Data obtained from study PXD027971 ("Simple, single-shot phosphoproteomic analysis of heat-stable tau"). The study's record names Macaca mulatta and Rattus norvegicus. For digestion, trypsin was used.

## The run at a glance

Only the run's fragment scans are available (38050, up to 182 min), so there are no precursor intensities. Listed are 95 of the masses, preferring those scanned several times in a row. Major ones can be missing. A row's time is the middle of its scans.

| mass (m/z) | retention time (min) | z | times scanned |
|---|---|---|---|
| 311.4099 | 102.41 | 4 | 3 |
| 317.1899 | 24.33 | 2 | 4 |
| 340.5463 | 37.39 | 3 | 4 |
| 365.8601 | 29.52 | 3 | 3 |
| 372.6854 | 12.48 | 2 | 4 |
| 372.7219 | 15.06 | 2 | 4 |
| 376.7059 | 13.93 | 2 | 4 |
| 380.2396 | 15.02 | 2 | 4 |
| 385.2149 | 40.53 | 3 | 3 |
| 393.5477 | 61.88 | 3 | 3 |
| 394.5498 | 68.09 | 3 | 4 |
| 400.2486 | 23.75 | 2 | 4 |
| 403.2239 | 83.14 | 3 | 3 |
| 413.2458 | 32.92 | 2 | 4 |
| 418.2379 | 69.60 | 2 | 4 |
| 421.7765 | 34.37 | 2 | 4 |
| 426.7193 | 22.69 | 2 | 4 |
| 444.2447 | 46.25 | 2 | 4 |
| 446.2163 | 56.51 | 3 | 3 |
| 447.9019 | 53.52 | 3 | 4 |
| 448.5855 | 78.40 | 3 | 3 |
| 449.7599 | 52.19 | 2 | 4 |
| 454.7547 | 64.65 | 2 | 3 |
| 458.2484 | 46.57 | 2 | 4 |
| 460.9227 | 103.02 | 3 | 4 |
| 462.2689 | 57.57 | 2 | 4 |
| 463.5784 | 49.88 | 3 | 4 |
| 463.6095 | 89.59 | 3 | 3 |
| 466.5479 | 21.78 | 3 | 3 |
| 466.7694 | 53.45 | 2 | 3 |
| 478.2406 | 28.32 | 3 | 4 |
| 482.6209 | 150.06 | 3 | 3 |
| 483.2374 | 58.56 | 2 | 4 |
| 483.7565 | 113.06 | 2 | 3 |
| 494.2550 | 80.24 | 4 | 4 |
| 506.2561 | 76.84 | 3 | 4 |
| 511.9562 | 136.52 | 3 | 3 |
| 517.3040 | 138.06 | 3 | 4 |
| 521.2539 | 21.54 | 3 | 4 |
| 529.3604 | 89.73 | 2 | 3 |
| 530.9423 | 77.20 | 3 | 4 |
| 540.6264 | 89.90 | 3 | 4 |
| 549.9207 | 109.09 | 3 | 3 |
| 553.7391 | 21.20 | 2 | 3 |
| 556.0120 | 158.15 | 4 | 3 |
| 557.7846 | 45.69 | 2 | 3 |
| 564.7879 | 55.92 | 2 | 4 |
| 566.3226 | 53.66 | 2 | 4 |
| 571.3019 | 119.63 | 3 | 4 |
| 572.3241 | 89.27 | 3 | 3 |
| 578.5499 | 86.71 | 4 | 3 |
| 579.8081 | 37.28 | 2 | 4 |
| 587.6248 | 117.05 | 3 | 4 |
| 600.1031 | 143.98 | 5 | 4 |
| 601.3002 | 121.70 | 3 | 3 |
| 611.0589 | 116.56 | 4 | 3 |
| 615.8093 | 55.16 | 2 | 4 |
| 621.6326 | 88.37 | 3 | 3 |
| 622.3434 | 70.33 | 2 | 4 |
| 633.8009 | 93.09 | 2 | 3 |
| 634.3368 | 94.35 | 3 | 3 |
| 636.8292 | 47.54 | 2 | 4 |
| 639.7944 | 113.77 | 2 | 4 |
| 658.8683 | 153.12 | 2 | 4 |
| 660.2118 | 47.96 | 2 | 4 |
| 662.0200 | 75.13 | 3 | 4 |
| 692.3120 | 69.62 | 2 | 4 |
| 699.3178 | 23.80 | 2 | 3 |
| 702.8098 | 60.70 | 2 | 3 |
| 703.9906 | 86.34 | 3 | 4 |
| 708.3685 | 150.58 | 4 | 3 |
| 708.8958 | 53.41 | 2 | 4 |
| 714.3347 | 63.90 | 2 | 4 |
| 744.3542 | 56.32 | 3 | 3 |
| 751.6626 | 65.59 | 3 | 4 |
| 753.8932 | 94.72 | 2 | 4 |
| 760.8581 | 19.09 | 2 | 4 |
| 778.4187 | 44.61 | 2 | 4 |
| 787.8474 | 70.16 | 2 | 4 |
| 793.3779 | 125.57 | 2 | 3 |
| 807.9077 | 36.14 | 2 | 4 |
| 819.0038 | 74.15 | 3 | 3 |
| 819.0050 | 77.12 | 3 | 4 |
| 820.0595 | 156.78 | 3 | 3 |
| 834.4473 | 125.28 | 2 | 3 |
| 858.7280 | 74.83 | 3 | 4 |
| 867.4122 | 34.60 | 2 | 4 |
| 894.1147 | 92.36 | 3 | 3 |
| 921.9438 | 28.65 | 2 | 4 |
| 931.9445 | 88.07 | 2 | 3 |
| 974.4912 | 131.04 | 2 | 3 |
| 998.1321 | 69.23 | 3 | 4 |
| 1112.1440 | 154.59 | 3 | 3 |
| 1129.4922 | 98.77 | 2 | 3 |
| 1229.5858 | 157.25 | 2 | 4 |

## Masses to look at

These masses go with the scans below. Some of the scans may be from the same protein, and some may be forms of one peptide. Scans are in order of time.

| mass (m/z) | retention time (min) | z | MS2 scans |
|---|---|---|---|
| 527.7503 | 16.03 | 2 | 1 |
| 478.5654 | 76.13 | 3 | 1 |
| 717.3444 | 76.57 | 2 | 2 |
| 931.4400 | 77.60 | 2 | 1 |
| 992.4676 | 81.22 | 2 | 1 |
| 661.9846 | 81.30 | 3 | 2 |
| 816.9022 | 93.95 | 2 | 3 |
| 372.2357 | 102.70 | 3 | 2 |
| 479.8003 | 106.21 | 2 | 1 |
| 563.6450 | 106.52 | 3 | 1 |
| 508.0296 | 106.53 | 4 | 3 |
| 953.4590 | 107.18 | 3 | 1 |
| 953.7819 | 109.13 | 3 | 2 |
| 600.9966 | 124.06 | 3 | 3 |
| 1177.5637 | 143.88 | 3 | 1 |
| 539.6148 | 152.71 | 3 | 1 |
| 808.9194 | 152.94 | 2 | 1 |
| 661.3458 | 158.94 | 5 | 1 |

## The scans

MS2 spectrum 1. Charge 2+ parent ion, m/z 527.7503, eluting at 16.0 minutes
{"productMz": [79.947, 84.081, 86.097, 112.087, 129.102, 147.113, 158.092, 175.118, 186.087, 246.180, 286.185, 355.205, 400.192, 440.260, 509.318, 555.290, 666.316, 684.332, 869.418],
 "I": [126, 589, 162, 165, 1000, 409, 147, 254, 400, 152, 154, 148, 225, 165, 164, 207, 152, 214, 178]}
Candidate: ANGQEN[Deamidated]GHVK
Certainty: high
Fragment annotation:
imm K-NH3	84.08
y1-H2O	129.10
y1	147.11
a2	158.09
b2	186.09
y2	246.18
y4	440.26
y5	555.29
y6-H2O	666.32
y6	684.33
y8	869.42

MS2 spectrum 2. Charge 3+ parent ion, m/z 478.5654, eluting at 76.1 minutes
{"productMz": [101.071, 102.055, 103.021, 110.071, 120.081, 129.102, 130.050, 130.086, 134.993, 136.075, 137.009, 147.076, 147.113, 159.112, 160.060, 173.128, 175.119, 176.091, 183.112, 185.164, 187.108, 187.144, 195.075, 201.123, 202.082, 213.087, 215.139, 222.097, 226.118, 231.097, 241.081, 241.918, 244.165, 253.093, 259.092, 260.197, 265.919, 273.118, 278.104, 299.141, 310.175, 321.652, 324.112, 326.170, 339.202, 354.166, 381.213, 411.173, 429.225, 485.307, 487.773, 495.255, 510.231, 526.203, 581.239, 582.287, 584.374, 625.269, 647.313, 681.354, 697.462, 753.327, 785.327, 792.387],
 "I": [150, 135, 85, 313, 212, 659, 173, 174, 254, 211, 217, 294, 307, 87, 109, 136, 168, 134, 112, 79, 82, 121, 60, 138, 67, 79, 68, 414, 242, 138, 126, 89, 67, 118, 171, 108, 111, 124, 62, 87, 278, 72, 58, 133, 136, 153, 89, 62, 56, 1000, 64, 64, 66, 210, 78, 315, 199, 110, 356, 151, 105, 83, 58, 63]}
Candidate: SWHDVQVSNAYK
Certainty: high
Fragment annotation:
imm Q	101.07
imm H	110.07
y1-H2O	129.10
y1-NH3	130.09
imm Y	136.08
y2-NH3²⁺	147.08
y1	147.11
SNA internal	273.12
y2	310.18
y3	381.21
b3	411.17
y4	495.26
b4	526.20
y5	582.29
b5	625.27
y6	681.35
b6	753.33
y7-NH3	792.39

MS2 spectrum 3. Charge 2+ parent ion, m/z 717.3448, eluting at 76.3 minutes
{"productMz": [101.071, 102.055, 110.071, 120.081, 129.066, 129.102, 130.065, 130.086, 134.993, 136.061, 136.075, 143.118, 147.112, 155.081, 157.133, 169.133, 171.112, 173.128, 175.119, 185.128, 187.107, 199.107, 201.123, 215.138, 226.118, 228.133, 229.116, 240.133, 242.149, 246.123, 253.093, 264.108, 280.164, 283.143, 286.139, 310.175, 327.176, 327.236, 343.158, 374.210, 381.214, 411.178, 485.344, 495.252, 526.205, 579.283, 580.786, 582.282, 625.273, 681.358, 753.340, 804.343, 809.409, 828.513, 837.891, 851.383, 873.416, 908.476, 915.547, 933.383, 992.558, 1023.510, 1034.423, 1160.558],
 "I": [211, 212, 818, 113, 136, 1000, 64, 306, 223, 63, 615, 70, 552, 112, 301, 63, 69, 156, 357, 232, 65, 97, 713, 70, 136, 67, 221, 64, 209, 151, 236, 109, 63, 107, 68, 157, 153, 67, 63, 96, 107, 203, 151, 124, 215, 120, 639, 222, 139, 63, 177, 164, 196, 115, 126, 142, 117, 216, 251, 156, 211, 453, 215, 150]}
Same neutral mass as scan 2, at another charge and at about the same time. Shared peaks include scan 2's b5, b6, y1, y2, y3, y4, y5 and y6.
Candidate: SWHDVQVSNAYK
Certainty: high
Fragment annotation:
imm Q	101.07
imm H	110.07
y1-H2O	129.10
y1-NH3	130.09
imm Y	136.08
y1	147.11
VS internal	187.11
VQ internal	228.13
a2	246.12
HD internal	253.09
y2	310.18
DVQ internal	343.16
y3	381.21
b3	411.18
y4	495.25
b4	526.21
y10²⁺	580.79
y5	582.28
b5	625.27
y6	681.36
b6	753.34
y7	809.41
y8	908.48
y9	1023.51
y10	1160.56

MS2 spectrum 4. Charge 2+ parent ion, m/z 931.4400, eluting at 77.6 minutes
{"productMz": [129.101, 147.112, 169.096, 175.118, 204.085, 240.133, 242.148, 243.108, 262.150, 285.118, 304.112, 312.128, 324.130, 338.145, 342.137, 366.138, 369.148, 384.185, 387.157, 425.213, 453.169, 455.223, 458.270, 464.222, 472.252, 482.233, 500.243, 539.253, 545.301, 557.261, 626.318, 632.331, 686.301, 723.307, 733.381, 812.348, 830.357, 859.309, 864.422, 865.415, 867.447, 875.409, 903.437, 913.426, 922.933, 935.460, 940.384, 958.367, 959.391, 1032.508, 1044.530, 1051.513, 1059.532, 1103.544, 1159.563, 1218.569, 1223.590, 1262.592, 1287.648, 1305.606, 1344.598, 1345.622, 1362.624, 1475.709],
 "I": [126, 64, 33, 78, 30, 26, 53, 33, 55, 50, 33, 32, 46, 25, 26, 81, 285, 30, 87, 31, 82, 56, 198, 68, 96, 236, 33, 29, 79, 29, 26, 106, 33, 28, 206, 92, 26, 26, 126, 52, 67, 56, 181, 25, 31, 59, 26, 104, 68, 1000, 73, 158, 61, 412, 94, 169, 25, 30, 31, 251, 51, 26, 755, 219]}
Candidate: GSGGGALGSDAPAMTSSPVSR
Certainty: high
Fragment annotation:
AP internal	169.10
y1	175.12
APA internal	240.13
GAL internal	242.15
GGGA internal	243.11
y2	262.15
b6-H2O	369.15
b6	387.16
y4	458.27
a7	472.25
b7-H2O	482.23
b7	500.24
b8-H2O	539.25
y5	545.30
b8	557.26
y6	632.33
y7	733.38
b11-H2O	812.35
b11	830.36
y8	864.42
y9	935.46
y10	1032.51
y11	1103.54
y12	1218.57
y13	1305.61
y14-H2O	1344.60
y14	1362.62
y15	1475.71

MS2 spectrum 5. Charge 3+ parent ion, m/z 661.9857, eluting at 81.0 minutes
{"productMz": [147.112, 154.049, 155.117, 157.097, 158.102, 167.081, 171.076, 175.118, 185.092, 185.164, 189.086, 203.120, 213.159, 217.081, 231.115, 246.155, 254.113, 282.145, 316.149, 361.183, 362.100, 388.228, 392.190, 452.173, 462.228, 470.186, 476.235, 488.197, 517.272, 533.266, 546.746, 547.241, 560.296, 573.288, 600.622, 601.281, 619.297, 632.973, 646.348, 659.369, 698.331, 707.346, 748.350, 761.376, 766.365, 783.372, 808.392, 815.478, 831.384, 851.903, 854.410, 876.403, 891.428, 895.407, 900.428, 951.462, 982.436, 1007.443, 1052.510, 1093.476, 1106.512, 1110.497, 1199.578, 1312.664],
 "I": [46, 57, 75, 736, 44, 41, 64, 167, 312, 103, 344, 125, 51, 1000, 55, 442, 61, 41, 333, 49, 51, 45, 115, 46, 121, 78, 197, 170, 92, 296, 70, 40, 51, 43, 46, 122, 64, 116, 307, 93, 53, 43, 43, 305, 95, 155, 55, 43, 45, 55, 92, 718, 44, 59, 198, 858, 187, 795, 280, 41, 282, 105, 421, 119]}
Candidate: SPPSSSEIFTPAHEENVR
Certainty: high
Fragment annotation:
a2	157.10
a2 M+1	158.10
b2-H2O	167.08
y1	175.12
b2	185.09
b3	282.15
y3	388.23
y6²⁺	392.19
y8²⁺	476.24
PSSSE internal	488.20
y4	517.27
y16³⁺	600.62
PSSSEI internal	601.28
y17³⁺	632.97
y6	783.37
y14²⁺	808.39
y15²⁺	851.90
y7	854.41
y16-H2O²⁺	891.43
y16²⁺	900.43
y8	951.46
y9	1052.51
y10	1199.58
y11	1312.66
Likely co-fragmented peptide: SEVMDDLATDAR (2+), giving b2 217.08, y2 246.16, b3 316.15, y3 361.18, y4 462.23, y5 533.27, y6 646.35, y7 761.38, y8 876.40, y9 1007.44, y10 1106.51

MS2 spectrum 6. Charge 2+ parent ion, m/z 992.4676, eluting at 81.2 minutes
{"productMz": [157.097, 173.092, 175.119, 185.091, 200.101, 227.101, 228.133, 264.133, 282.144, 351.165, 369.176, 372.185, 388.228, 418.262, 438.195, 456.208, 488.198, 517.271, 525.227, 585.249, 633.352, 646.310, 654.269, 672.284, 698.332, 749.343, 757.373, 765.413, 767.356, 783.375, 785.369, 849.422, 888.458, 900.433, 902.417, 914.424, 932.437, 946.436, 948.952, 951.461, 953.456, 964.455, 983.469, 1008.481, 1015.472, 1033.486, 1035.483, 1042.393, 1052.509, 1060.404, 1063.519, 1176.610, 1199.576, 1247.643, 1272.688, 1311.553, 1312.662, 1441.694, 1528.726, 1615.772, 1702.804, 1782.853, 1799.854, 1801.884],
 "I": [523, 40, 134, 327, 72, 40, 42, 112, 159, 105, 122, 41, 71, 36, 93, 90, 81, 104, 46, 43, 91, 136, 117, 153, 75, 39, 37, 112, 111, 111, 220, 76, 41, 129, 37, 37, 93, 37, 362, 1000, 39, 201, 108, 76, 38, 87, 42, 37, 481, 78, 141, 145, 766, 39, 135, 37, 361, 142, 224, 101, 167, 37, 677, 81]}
Same neutral mass as scan 5, in a different charge state and at about the same time. The peaks in common include that scan's y3, y4, y6, y8, y9, y10, y11 and y16²⁺.
Candidate: SPPSSSEIFTPAHEENVR
Certainty: fairly high
Fragment annotation:
a2	157.10
y1	175.12
b2	185.09
b3-H2O	264.13
b3	282.14
b4-H2O	351.17
b4	369.18
y3	388.23
b5-H2O	438.20
b5	456.21
PSSSE internal	488.20
y4	517.27
b6-H2O	525.23
PPSSSE internal	585.25
y5	646.31
b7-H2O	654.27
b7	672.28
a8	757.37
b8-H2O	767.36
y6	783.38
b8	785.37
y16²⁺	900.43
b9-H2O	914.42
b9	932.44
y17²⁺	948.95
y8	951.46
prec-H2O²⁺	983.47
b10-H2O	1015.47
b10	1033.49
y9-NH3	1035.48
y9	1052.51
y10	1199.58
y11	1312.66
y12	1441.69
y13	1528.73
y14	1615.77
y15	1702.80
y16	1799.85
Likely co-fragmented peptide: EDEKGGDVDDPENQNSALVDTDASGGLTK (3+), giving y4 418.26, y7 633.35, y10 964.46, b10 1060.40, y11 1063.52, y12 1176.61, y13 1247.64

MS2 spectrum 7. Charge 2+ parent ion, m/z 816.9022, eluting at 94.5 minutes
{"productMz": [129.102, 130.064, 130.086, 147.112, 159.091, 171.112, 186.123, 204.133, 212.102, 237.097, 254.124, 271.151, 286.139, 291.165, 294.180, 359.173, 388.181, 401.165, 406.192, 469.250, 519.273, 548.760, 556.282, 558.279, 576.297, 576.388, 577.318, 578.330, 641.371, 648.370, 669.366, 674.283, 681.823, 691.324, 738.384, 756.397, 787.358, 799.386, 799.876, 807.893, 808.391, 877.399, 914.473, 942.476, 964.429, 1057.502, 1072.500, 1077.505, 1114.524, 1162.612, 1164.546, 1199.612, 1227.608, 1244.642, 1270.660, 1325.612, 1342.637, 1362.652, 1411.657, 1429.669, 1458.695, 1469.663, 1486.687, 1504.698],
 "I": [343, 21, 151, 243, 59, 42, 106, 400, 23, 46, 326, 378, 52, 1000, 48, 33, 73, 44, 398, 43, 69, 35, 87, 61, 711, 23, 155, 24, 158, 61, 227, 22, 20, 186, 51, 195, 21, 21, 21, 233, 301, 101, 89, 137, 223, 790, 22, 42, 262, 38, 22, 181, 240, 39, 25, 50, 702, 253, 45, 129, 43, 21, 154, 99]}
Candidate: NRPTSISWDGLDSGK
Certainty: high
Fragment annotation:
y1-H2O	129.10
y1-NH3	130.09
y1	147.11
imm W	159.09
GL internal	171.11
y2-H2O	186.12
y2	204.13
b2-NH3	254.12
b2	271.15
PTS internal	286.14
y3	291.17
y4-H2O	388.18
DGLD internal	401.17
y4	406.19
b4	469.25
y5	519.27
b10-H2O²⁺	548.76
b5	556.28
y6	576.30
a6	641.37
b6	669.37
y13²⁺	681.82
y7	691.32
b7-H2O	738.38
b7	756.40
prec-H2O²⁺	807.89
prec-NH3²⁺	808.39
y8	877.40
b8	942.48
y9	964.43
b9	1057.50
b10	1114.52
y11	1164.55
a11	1199.61
b11	1227.61
b12-NH3	1325.61
b12	1342.64
y13	1362.65
b13-H2O	1411.66
b13	1429.67
a14	1458.70
b14-NH3	1469.66
b14	1486.69

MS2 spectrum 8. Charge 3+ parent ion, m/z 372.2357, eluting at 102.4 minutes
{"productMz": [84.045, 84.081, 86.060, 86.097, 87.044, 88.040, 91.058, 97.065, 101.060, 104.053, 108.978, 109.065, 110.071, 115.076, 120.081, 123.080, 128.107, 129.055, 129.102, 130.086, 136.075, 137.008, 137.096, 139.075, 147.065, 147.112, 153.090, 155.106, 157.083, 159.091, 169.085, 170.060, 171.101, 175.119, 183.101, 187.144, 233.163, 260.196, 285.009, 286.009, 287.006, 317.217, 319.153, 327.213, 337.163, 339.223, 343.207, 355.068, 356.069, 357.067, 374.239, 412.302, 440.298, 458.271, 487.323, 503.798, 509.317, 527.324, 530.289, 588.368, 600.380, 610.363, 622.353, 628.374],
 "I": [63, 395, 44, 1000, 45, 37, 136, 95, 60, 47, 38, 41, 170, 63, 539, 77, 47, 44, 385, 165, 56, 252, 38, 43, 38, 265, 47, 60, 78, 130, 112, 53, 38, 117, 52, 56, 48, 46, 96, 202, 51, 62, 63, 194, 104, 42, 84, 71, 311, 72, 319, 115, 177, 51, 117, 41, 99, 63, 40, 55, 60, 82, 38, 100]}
Candidate: RLGLSTLGGLK
Certainty: high
Fragment annotation:
imm K-NH3	84.08
imm L/I	86.10
y1-H2O	129.10
y1-NH3	130.09
y1	147.11
b3-H2O²⁺	155.11
y2	260.20
y3	317.22
b3	327.21
y4	374.24
a4	412.30
b4	440.30
y5	487.32
b5-H2O	509.32
b5	527.32
y6	588.37
a6	600.38
b6-H2O	610.36
b6	628.37

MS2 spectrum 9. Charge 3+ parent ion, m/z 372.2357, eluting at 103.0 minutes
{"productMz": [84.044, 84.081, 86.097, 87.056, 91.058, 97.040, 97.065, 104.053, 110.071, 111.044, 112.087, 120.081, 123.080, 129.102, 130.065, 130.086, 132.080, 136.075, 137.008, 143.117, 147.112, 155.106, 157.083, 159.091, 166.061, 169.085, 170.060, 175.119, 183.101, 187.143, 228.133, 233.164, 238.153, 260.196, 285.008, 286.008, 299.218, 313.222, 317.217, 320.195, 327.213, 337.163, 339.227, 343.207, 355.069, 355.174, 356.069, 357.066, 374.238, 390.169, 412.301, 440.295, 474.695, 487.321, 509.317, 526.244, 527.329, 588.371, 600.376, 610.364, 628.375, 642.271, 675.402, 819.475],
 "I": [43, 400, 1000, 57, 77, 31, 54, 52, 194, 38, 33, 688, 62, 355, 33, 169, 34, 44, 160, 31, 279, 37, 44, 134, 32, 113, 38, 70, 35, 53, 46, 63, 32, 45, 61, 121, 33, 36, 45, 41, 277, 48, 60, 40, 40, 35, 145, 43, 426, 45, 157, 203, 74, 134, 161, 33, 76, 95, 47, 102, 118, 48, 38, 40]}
The same precursor as scan 8. Recurring here: scan 8's b5, b6, y1, y2, y3, y4, y5 and y6.
Candidate: RLGLSTLGGLK
Certainty: high
Fragment annotation:
imm K-NH3	84.08
imm L/I	86.10
imm R-NH3	112.09
y1-H2O	129.10
y1-NH3	130.09
y1	147.11
b3-H2O²⁺	155.11
LGG internal	228.13
y2	260.20
a3	299.22
y3	317.22
b3	327.21
y4	374.24
a4	412.30
b4	440.30
y5	487.32
b5-H2O	509.32
b5	527.33
y6	588.37
a6	600.38
b6-H2O	610.36
b6	628.38
y7	675.40

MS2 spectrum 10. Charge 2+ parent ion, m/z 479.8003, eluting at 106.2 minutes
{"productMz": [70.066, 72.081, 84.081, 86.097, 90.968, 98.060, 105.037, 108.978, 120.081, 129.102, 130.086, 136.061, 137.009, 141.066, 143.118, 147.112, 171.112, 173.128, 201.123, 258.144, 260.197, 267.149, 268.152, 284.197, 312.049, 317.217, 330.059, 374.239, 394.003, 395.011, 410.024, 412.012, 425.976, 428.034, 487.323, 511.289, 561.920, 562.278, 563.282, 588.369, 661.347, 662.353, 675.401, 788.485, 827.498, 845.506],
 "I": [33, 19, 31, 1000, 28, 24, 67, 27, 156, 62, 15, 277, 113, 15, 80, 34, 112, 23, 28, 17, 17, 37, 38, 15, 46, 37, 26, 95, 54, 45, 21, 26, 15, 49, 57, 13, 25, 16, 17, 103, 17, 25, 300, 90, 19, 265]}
Against scan 8, this peptide measures about 156.10 Da lighter. The peaks in common include that scan's y1, y2, y3, y4, y5 and y6. Moved by the same mass: scan 8's b3 to 171.11 (b2 here), b4 to 284.20 (b3 here).
Candidate: LGLSTLGGLK
Certainty: high
Fragment annotation:
imm K-NH3	84.08
imm L/I	86.10
y1-H2O	129.10
y1-NH3	130.09
a2	143.12
y1	147.11
b2	171.11
LS-CO internal	173.13
LS internal	201.12
GLS internal	258.14
y2	260.20
b3	284.20
y3	317.22
y4	374.24
y5	487.32
y6	588.37
y7	675.40
y8	788.49
y9-H2O	827.50
y9	845.51

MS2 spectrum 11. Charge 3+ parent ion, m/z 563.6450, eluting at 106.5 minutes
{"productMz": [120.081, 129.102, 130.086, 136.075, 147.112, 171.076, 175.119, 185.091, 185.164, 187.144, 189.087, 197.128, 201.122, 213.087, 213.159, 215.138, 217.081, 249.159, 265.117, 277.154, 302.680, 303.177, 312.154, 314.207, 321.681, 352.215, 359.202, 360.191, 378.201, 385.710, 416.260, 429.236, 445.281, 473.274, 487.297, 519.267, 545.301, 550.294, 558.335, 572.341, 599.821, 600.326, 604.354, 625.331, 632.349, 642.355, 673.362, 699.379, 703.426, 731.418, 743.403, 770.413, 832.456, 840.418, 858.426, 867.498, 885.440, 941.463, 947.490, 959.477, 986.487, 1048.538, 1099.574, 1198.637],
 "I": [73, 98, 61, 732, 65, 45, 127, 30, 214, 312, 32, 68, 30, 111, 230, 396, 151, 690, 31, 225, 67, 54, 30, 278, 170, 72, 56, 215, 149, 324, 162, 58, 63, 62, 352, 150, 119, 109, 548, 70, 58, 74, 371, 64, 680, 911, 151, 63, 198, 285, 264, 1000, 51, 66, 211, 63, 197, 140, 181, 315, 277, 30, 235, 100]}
Candidate: LYTLVLTDPDAPSRK
Certainty: high
Fragment annotation:
y1-H2O	129.10
y1-NH3	130.09
imm Y	136.08
y1	147.11
PS internal	185.09
LV-CO internal	185.16
TL-CO internal	187.14
TD-CO internal	189.09
TL-H2O internal	197.13
DP internal	213.09
LV internal	213.16
TL internal	215.14
TD internal	217.08
a2	249.16
YT internal	265.12
b2	277.15
TLV internal	314.21
b3-H2O	360.19
b3	378.20
y7²⁺	385.71
VLTD internal	429.24
b4-H2O	473.27
y4	487.30
y10²⁺	550.29
y5	558.34
b5-H2O	572.34
y11²⁺	599.82
y11²⁺ M+1	600.33
y6	673.36
y7	770.41
y8	885.44
y9	986.49
y10	1099.57
y11	1198.64

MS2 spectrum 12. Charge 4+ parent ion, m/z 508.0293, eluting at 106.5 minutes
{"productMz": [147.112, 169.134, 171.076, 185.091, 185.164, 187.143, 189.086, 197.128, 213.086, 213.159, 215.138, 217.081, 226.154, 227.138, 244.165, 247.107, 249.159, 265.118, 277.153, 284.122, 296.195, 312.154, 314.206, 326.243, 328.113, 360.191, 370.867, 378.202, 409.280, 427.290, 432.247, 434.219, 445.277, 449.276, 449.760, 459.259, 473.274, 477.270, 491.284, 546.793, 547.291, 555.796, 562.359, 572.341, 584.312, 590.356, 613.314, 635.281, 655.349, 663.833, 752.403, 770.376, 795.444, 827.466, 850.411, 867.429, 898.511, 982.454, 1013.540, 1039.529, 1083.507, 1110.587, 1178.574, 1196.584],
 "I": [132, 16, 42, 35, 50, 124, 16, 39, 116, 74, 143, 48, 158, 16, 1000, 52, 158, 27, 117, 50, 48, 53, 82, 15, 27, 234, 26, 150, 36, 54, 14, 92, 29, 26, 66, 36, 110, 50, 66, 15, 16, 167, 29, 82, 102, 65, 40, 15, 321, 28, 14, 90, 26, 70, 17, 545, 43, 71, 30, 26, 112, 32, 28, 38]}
Against scan 11, the neutral mass is about 340.17 Da heavier. The peaks in common include scan 11's b2, b3 and y1. Shifted by that mass, divided by the ion's charge: that scan's y4 to 827.47 (y7 here), y5 to 898.51 (y8 here), y6 to 1013.54 (y9 here), y7 to 1110.59 (y10 here), y7²⁺ to 555.80 (y10²⁺ here).
Candidate: LYTLVLTDPDAPSRKDPK
Certainty: high
Fragment annotation:
y1	147.11
PS internal	185.09
LV-CO internal	185.16
TD-CO internal	189.09
DP internal	213.09
LV internal	213.16
y5³⁺	215.14
TD internal	217.08
y2-H2O	226.15
y2-NH3	227.14
y2	244.17
YT-H2O internal	247.11
a2	249.16
YT internal	265.12
b2	277.15
PDA internal	284.12
TLV-H2O internal	296.20
TLV internal	314.21
LVL internal	326.24
DPD internal	328.11
b3-H2O	360.19
y10³⁺	370.87
b3	378.20
TLVL internal	427.29
y8²⁺	449.76
b4-H2O	473.27
YTLV internal	477.27
b4	491.28
y10-H2O²⁺	546.79
y10-NH3²⁺	547.29
y10²⁺	555.80
a5	562.36
b5-H2O	572.34
PSRKD internal	584.31
b5	590.36
y11²⁺	613.31
y12²⁺	663.83
y7	827.47
y8	898.51
y9	1013.54
y10	1110.59

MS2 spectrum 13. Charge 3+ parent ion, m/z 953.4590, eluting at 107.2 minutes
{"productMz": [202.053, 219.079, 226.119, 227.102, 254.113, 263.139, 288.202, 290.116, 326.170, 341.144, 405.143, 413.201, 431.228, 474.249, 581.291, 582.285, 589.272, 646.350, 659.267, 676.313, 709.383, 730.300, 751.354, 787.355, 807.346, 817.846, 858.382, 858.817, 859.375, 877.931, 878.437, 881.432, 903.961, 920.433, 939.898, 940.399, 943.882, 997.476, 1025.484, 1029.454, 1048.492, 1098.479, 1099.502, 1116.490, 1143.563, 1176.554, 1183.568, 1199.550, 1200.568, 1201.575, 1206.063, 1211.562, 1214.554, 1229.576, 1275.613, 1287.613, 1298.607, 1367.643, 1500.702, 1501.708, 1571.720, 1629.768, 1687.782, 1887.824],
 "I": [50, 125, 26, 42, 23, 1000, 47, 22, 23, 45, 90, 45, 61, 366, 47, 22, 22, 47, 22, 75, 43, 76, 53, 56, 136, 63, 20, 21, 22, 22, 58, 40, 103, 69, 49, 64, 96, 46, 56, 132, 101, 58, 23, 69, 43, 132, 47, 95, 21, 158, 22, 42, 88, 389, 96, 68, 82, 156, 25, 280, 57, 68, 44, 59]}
Candidate: VVGDRENGSDSLPSSAGSGDKPLSDPAPF
Certainty: fairly high
Fragment annotation:
y2	263.14
DSLP internal	413.20
y4	431.23
PLSDPA internal	581.29
b18²⁺	858.38
b10	1029.45
b11-H2O	1098.48
b11	1116.49
y11	1143.56
a12	1201.58
b25-NH3²⁺	1206.06
b12-H2O	1211.56
b25²⁺	1214.55
b12	1229.58
y13	1287.61
b27²⁺	1298.61
b15	1500.70
b16	1571.72
y17	1629.77
b20	1887.82

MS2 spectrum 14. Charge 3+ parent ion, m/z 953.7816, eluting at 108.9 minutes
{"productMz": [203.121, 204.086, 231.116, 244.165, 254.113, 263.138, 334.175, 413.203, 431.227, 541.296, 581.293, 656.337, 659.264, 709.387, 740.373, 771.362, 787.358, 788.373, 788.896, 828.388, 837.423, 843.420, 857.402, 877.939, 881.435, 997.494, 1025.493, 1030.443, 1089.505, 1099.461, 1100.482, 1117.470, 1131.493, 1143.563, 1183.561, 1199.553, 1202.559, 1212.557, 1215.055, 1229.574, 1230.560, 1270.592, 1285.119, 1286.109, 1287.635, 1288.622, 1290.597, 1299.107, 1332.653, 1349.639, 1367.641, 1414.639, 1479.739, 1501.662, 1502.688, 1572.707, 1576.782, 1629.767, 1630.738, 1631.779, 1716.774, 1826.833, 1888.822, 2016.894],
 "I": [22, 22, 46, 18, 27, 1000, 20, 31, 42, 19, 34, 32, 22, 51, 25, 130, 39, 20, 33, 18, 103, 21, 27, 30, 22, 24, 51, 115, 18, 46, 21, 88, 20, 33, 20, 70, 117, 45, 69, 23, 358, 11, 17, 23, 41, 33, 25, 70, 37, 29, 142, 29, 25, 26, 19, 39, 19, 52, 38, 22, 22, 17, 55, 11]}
Relative to scan 13, the neutral mass is about 0.97 Da heavier. The peaks in common include that scan's y2, y4, y11 and y13. Shifted by that mass: that scan's b10 to 1030.44, b11 to 1117.47, b12 to 1230.56, b15 to 1501.66, b16 to 1572.71.
Candidate: VVGDREN[Deamidated]GSDSLPSSAGSGDKPLSDPAPF
Certainty: high
Fragment annotation:
y2	263.14
y3	334.18
DSLP internal	413.20
y4	431.23
PLSDPA internal	581.29
b6	656.34
b7	771.36
b8	828.39
y8	843.42
b10	1030.44
b11-H2O	1099.46
b11	1117.47
y11	1143.56
a12	1202.56
b12-H2O	1212.56
b25²⁺	1215.06
b12	1230.56
y13-NH3	1270.59
y13	1287.64
b27-NH3²⁺	1290.60
b27²⁺	1299.11
b14	1414.64
b15	1501.66
b16	1572.71
b18	1716.77
b20	1888.82
b21	2016.89

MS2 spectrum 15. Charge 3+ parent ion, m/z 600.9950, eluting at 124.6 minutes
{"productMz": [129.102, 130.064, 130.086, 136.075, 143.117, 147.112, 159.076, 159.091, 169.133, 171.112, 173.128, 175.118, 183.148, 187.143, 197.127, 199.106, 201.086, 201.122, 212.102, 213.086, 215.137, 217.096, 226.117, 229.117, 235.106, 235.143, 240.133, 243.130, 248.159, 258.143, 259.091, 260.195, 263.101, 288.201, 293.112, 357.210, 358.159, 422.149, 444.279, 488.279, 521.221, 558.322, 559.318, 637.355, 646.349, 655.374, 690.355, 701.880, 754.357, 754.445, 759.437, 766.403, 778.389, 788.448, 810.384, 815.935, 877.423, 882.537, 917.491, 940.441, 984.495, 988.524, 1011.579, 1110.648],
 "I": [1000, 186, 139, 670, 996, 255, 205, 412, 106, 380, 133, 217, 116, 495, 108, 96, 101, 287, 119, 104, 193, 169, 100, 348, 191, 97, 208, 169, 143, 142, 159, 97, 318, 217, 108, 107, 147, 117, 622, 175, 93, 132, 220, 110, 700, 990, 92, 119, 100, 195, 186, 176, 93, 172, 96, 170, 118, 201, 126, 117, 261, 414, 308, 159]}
Candidate: GLVEEYVEKVPNPSLK
Certainty: high
Fragment annotation:
y1-H2O	129.10
y1-NH3	130.09
imm Y	136.08
a2	143.12
y1	147.11
b2	171.11
y2	260.20
VEK internal	357.21
VEE internal	358.16
y4	444.28
VEEY internal	521.22
y5	558.32
y11²⁺	637.36
y6	655.37
y12²⁺	701.88
y7	754.45
y13²⁺	766.40
y14²⁺	815.94
y8	882.54
y9	1011.58
y10	1110.65

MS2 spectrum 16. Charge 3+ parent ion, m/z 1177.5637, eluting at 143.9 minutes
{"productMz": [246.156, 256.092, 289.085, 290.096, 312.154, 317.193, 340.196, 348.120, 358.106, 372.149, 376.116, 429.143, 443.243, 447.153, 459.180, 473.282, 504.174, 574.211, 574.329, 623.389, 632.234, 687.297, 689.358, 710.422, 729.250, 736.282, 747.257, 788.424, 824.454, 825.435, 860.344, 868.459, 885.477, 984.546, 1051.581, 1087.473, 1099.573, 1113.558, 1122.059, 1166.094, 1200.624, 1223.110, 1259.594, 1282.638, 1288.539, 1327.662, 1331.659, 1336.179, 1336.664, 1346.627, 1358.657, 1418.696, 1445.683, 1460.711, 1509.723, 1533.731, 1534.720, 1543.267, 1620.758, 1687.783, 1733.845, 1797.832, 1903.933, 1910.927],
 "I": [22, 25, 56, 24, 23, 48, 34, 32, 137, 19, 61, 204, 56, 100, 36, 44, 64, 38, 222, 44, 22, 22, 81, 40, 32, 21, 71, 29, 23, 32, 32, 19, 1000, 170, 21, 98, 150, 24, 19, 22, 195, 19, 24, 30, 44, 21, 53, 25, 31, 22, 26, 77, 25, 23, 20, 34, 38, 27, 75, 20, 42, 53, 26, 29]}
Candidate: [Acetyl]-MDSAGQDINLNSPNKGLLSDSMTDVPVDTGVAAR
Certainty: high
Fragment annotation:
y2	246.16
b2	289.09
SDS internal	290.10
DVP internal	312.15
y3	317.19
PNK internal	340.20
a3	348.12
b3-H2O	358.11
AGQD internal	372.15
b3	376.12
b4-H2O	429.14
y9²⁺	443.24
b4	447.15
y5	473.28
b5	504.17
y6	574.33
PNKGLL internal	623.39
b6	632.23
y7	689.36
b7-H2O	729.25
b7	747.26
y8	788.42
b8	860.34
y9-NH3	868.46
y9	885.48
y10	984.55
b10	1087.47
y11	1099.57
y22-NH3²⁺	1113.56
y22²⁺	1122.06
y12	1200.62
b12	1288.54
y26-NH3²⁺	1327.66
y13	1331.66
y26²⁺	1336.18
y14	1418.70
y15	1533.73
y16	1620.76
y17	1733.85
b17	1797.83
y19	1903.93
b18	1910.93

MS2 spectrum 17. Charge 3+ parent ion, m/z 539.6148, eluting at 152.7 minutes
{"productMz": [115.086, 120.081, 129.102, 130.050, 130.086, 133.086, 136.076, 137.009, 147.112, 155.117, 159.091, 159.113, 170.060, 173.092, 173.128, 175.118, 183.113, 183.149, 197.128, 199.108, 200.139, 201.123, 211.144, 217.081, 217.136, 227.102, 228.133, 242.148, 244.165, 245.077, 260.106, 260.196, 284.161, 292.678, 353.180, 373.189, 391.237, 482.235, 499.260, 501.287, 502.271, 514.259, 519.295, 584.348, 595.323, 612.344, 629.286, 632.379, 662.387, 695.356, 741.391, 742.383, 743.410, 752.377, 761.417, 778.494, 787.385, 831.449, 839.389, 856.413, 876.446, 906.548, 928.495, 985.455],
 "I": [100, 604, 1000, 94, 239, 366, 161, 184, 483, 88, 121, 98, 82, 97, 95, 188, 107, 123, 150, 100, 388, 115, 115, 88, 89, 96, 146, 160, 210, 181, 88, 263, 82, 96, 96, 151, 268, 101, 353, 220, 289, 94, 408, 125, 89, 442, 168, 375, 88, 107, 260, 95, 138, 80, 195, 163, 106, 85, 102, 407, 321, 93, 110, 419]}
Candidate: NIRDLEDEIQMLK
Certainty: high
Fragment annotation:
y1-H2O	129.10
y1-NH3	130.09
y1	147.11
a2	200.14
ED-CO internal	217.08
b2	228.13
IQ internal	242.15
ED internal	245.08
QM internal	260.11
y2	260.20
IQM internal	373.19
y3	391.24
b4-NH3	482.24
b4	499.26
y4-H2O	501.29
y4-NH3	502.27
RDLE internal	514.26
y4	519.30
a5	584.35
b5-NH3	595.32
b5	612.34
y5	632.38
y11²⁺	695.36
b6	741.39
y6-H2O	743.41
y6	761.42
b7-NH3	839.39
b7	856.41
y7	876.45
b8	985.46

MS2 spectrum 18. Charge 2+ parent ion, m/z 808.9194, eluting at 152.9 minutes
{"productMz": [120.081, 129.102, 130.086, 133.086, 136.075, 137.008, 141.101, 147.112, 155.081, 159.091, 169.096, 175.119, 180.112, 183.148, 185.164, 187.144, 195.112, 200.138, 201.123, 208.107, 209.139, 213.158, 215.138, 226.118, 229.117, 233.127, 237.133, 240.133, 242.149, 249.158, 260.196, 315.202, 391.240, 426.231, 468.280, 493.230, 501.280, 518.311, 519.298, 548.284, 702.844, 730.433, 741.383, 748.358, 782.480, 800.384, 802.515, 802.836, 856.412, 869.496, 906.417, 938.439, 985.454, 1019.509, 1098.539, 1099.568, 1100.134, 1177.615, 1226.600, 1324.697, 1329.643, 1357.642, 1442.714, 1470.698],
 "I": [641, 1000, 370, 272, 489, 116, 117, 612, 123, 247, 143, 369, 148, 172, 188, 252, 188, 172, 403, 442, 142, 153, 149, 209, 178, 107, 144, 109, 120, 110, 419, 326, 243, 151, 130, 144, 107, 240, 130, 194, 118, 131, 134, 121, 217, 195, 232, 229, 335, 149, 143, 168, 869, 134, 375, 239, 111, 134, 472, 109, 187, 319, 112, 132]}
Same neutral mass as scan 17, at another charge and at about the same time. Recurring here: scan 17's b6, b7, b8, y1, y2, y3 and y4.
Candidate: NIRDLEDEIQMLK
Certainty: high
Fragment annotation:
y1-H2O	129.10
y1-NH3	130.09
y1	147.11
a2	200.14
y2	260.20
y3	391.24
b8²⁺	493.23
y4-H2O	501.28
y4	519.30
b6	741.38
b7	856.41
b8	985.45
b9	1098.54
b10	1226.60
a11	1329.64
b11	1357.64

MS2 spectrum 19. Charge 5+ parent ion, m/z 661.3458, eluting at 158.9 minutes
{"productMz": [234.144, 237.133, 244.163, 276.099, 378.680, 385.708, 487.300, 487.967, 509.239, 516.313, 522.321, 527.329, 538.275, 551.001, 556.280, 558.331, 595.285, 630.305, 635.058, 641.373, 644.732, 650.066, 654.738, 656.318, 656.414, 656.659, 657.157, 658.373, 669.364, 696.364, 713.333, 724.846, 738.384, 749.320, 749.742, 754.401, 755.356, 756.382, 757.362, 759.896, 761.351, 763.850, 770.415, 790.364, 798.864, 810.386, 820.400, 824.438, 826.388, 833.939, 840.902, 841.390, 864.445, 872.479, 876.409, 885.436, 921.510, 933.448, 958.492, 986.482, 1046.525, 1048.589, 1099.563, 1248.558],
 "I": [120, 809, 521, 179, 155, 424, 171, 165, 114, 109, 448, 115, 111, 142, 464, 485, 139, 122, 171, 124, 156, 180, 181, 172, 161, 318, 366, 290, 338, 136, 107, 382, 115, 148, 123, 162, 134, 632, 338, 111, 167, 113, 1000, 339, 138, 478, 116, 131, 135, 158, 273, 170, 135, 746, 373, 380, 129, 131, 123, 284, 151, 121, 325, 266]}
Compared with scan 11, this peptide measures about 1613.78 Da heavier. Shared peaks include scan 11's y4, y5, y7, y7²⁺, y8, y9 and y10.
Candidate: NRPTSISWDGLDSGKLYTLVLTDPDAPSRK
Certainty: fairly high
Fragment annotation:
y7²⁺	385.71
y4	487.30
b5-H2O	538.28
b5	556.28
y5	558.33
b6	669.36
b7-H2O	738.38
y7	770.42
y8	885.44
y9	986.48
y10	1099.56

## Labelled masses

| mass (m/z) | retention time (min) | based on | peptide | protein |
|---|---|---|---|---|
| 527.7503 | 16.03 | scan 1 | ANGQEN[Deamidated]GHVK | MARCKS (or a close relative) |
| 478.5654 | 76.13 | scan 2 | SWHDVQVSNAYK | a variant or close relative of Tumor protein D54 (A0A8J8XTN6) |
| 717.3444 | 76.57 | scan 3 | SWHDVQVSNAYK | a variant or close relative of Tumor protein D54 (A0A8J8XTN6) |
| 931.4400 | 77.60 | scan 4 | GSGGGALGSDAPAMTSSPVSR | Protein FAM195B (G7NHA3) |
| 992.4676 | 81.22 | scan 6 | SPPSSSEIFTPAHEENVR | Protein FAM195B (G7NHA3) |
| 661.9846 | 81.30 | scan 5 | SPPSSSEIFTPAHEENVR | Protein FAM195B (G7NHA3) |
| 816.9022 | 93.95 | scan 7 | NRPTSISWDGLDSGK | PEBP1 |
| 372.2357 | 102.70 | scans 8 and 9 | RLGLSTLGGLK | Tumor protein D54 (A0A8J8XTN6) |
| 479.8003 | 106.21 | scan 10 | LGLSTLGGLK | Tumor protein D54 (A0A8J8XTN6) |
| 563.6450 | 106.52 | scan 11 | LYTLVLTDPDAPSRK | PEBP1 |
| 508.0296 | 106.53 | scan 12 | LYTLVLTDPDAPSRKDPK | PEBP1 |
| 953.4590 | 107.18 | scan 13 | VVGDRENGSDSLPSSAGSGDKPLSDPAPF | a variant or close relative of Tumor protein D54 (A0A8J8XTN6) |
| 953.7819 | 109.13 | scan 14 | VVGDREN[Deamidated]GSDSLPSSAGSGDKPLSDPAPF | a variant or close relative of Tumor protein D54 (A0A8J8XTN6) |
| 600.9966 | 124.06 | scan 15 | GLVEEYVEKVPNPSLK | Protein FAM195B (G7NHA3) |
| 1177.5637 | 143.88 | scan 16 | [Acetyl]-MDSAGQDINLNSPNKGLLSDSMTDVPVDTGVAAR | Tumor protein D54 (A0A8J8XTN6) |
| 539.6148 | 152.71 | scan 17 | NIRDLEDEIQMLK | ERC2 |
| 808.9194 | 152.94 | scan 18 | NIRDLEDEIQMLK | ERC2 |
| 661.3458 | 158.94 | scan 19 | NRPTSISWDGLDSGKLYTLVLTDPDAPSRK | PEBP1 |

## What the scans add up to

- Scans 2, 3, 8, 9, 10, 13, 14 and 16: 5 peptides of Tumor protein D54 (EGK_02172, A0A8J8XTN6) or of its close relatives.
- Scans 4, 5, 6 and 15: 3 peptides of Protein FAM195B (EGK_09100, G7NHA3). These scans cover residues 10-30, 43-60 and 83-98 of its 119 residues.
- Scans 7, 11, 12 and 19: 4 peptides of Phosphatidylethanolamine-binding protein 1 (PEBP1, A0A1D5QFC1). These scans cover residues 137-169 of its 276 residues.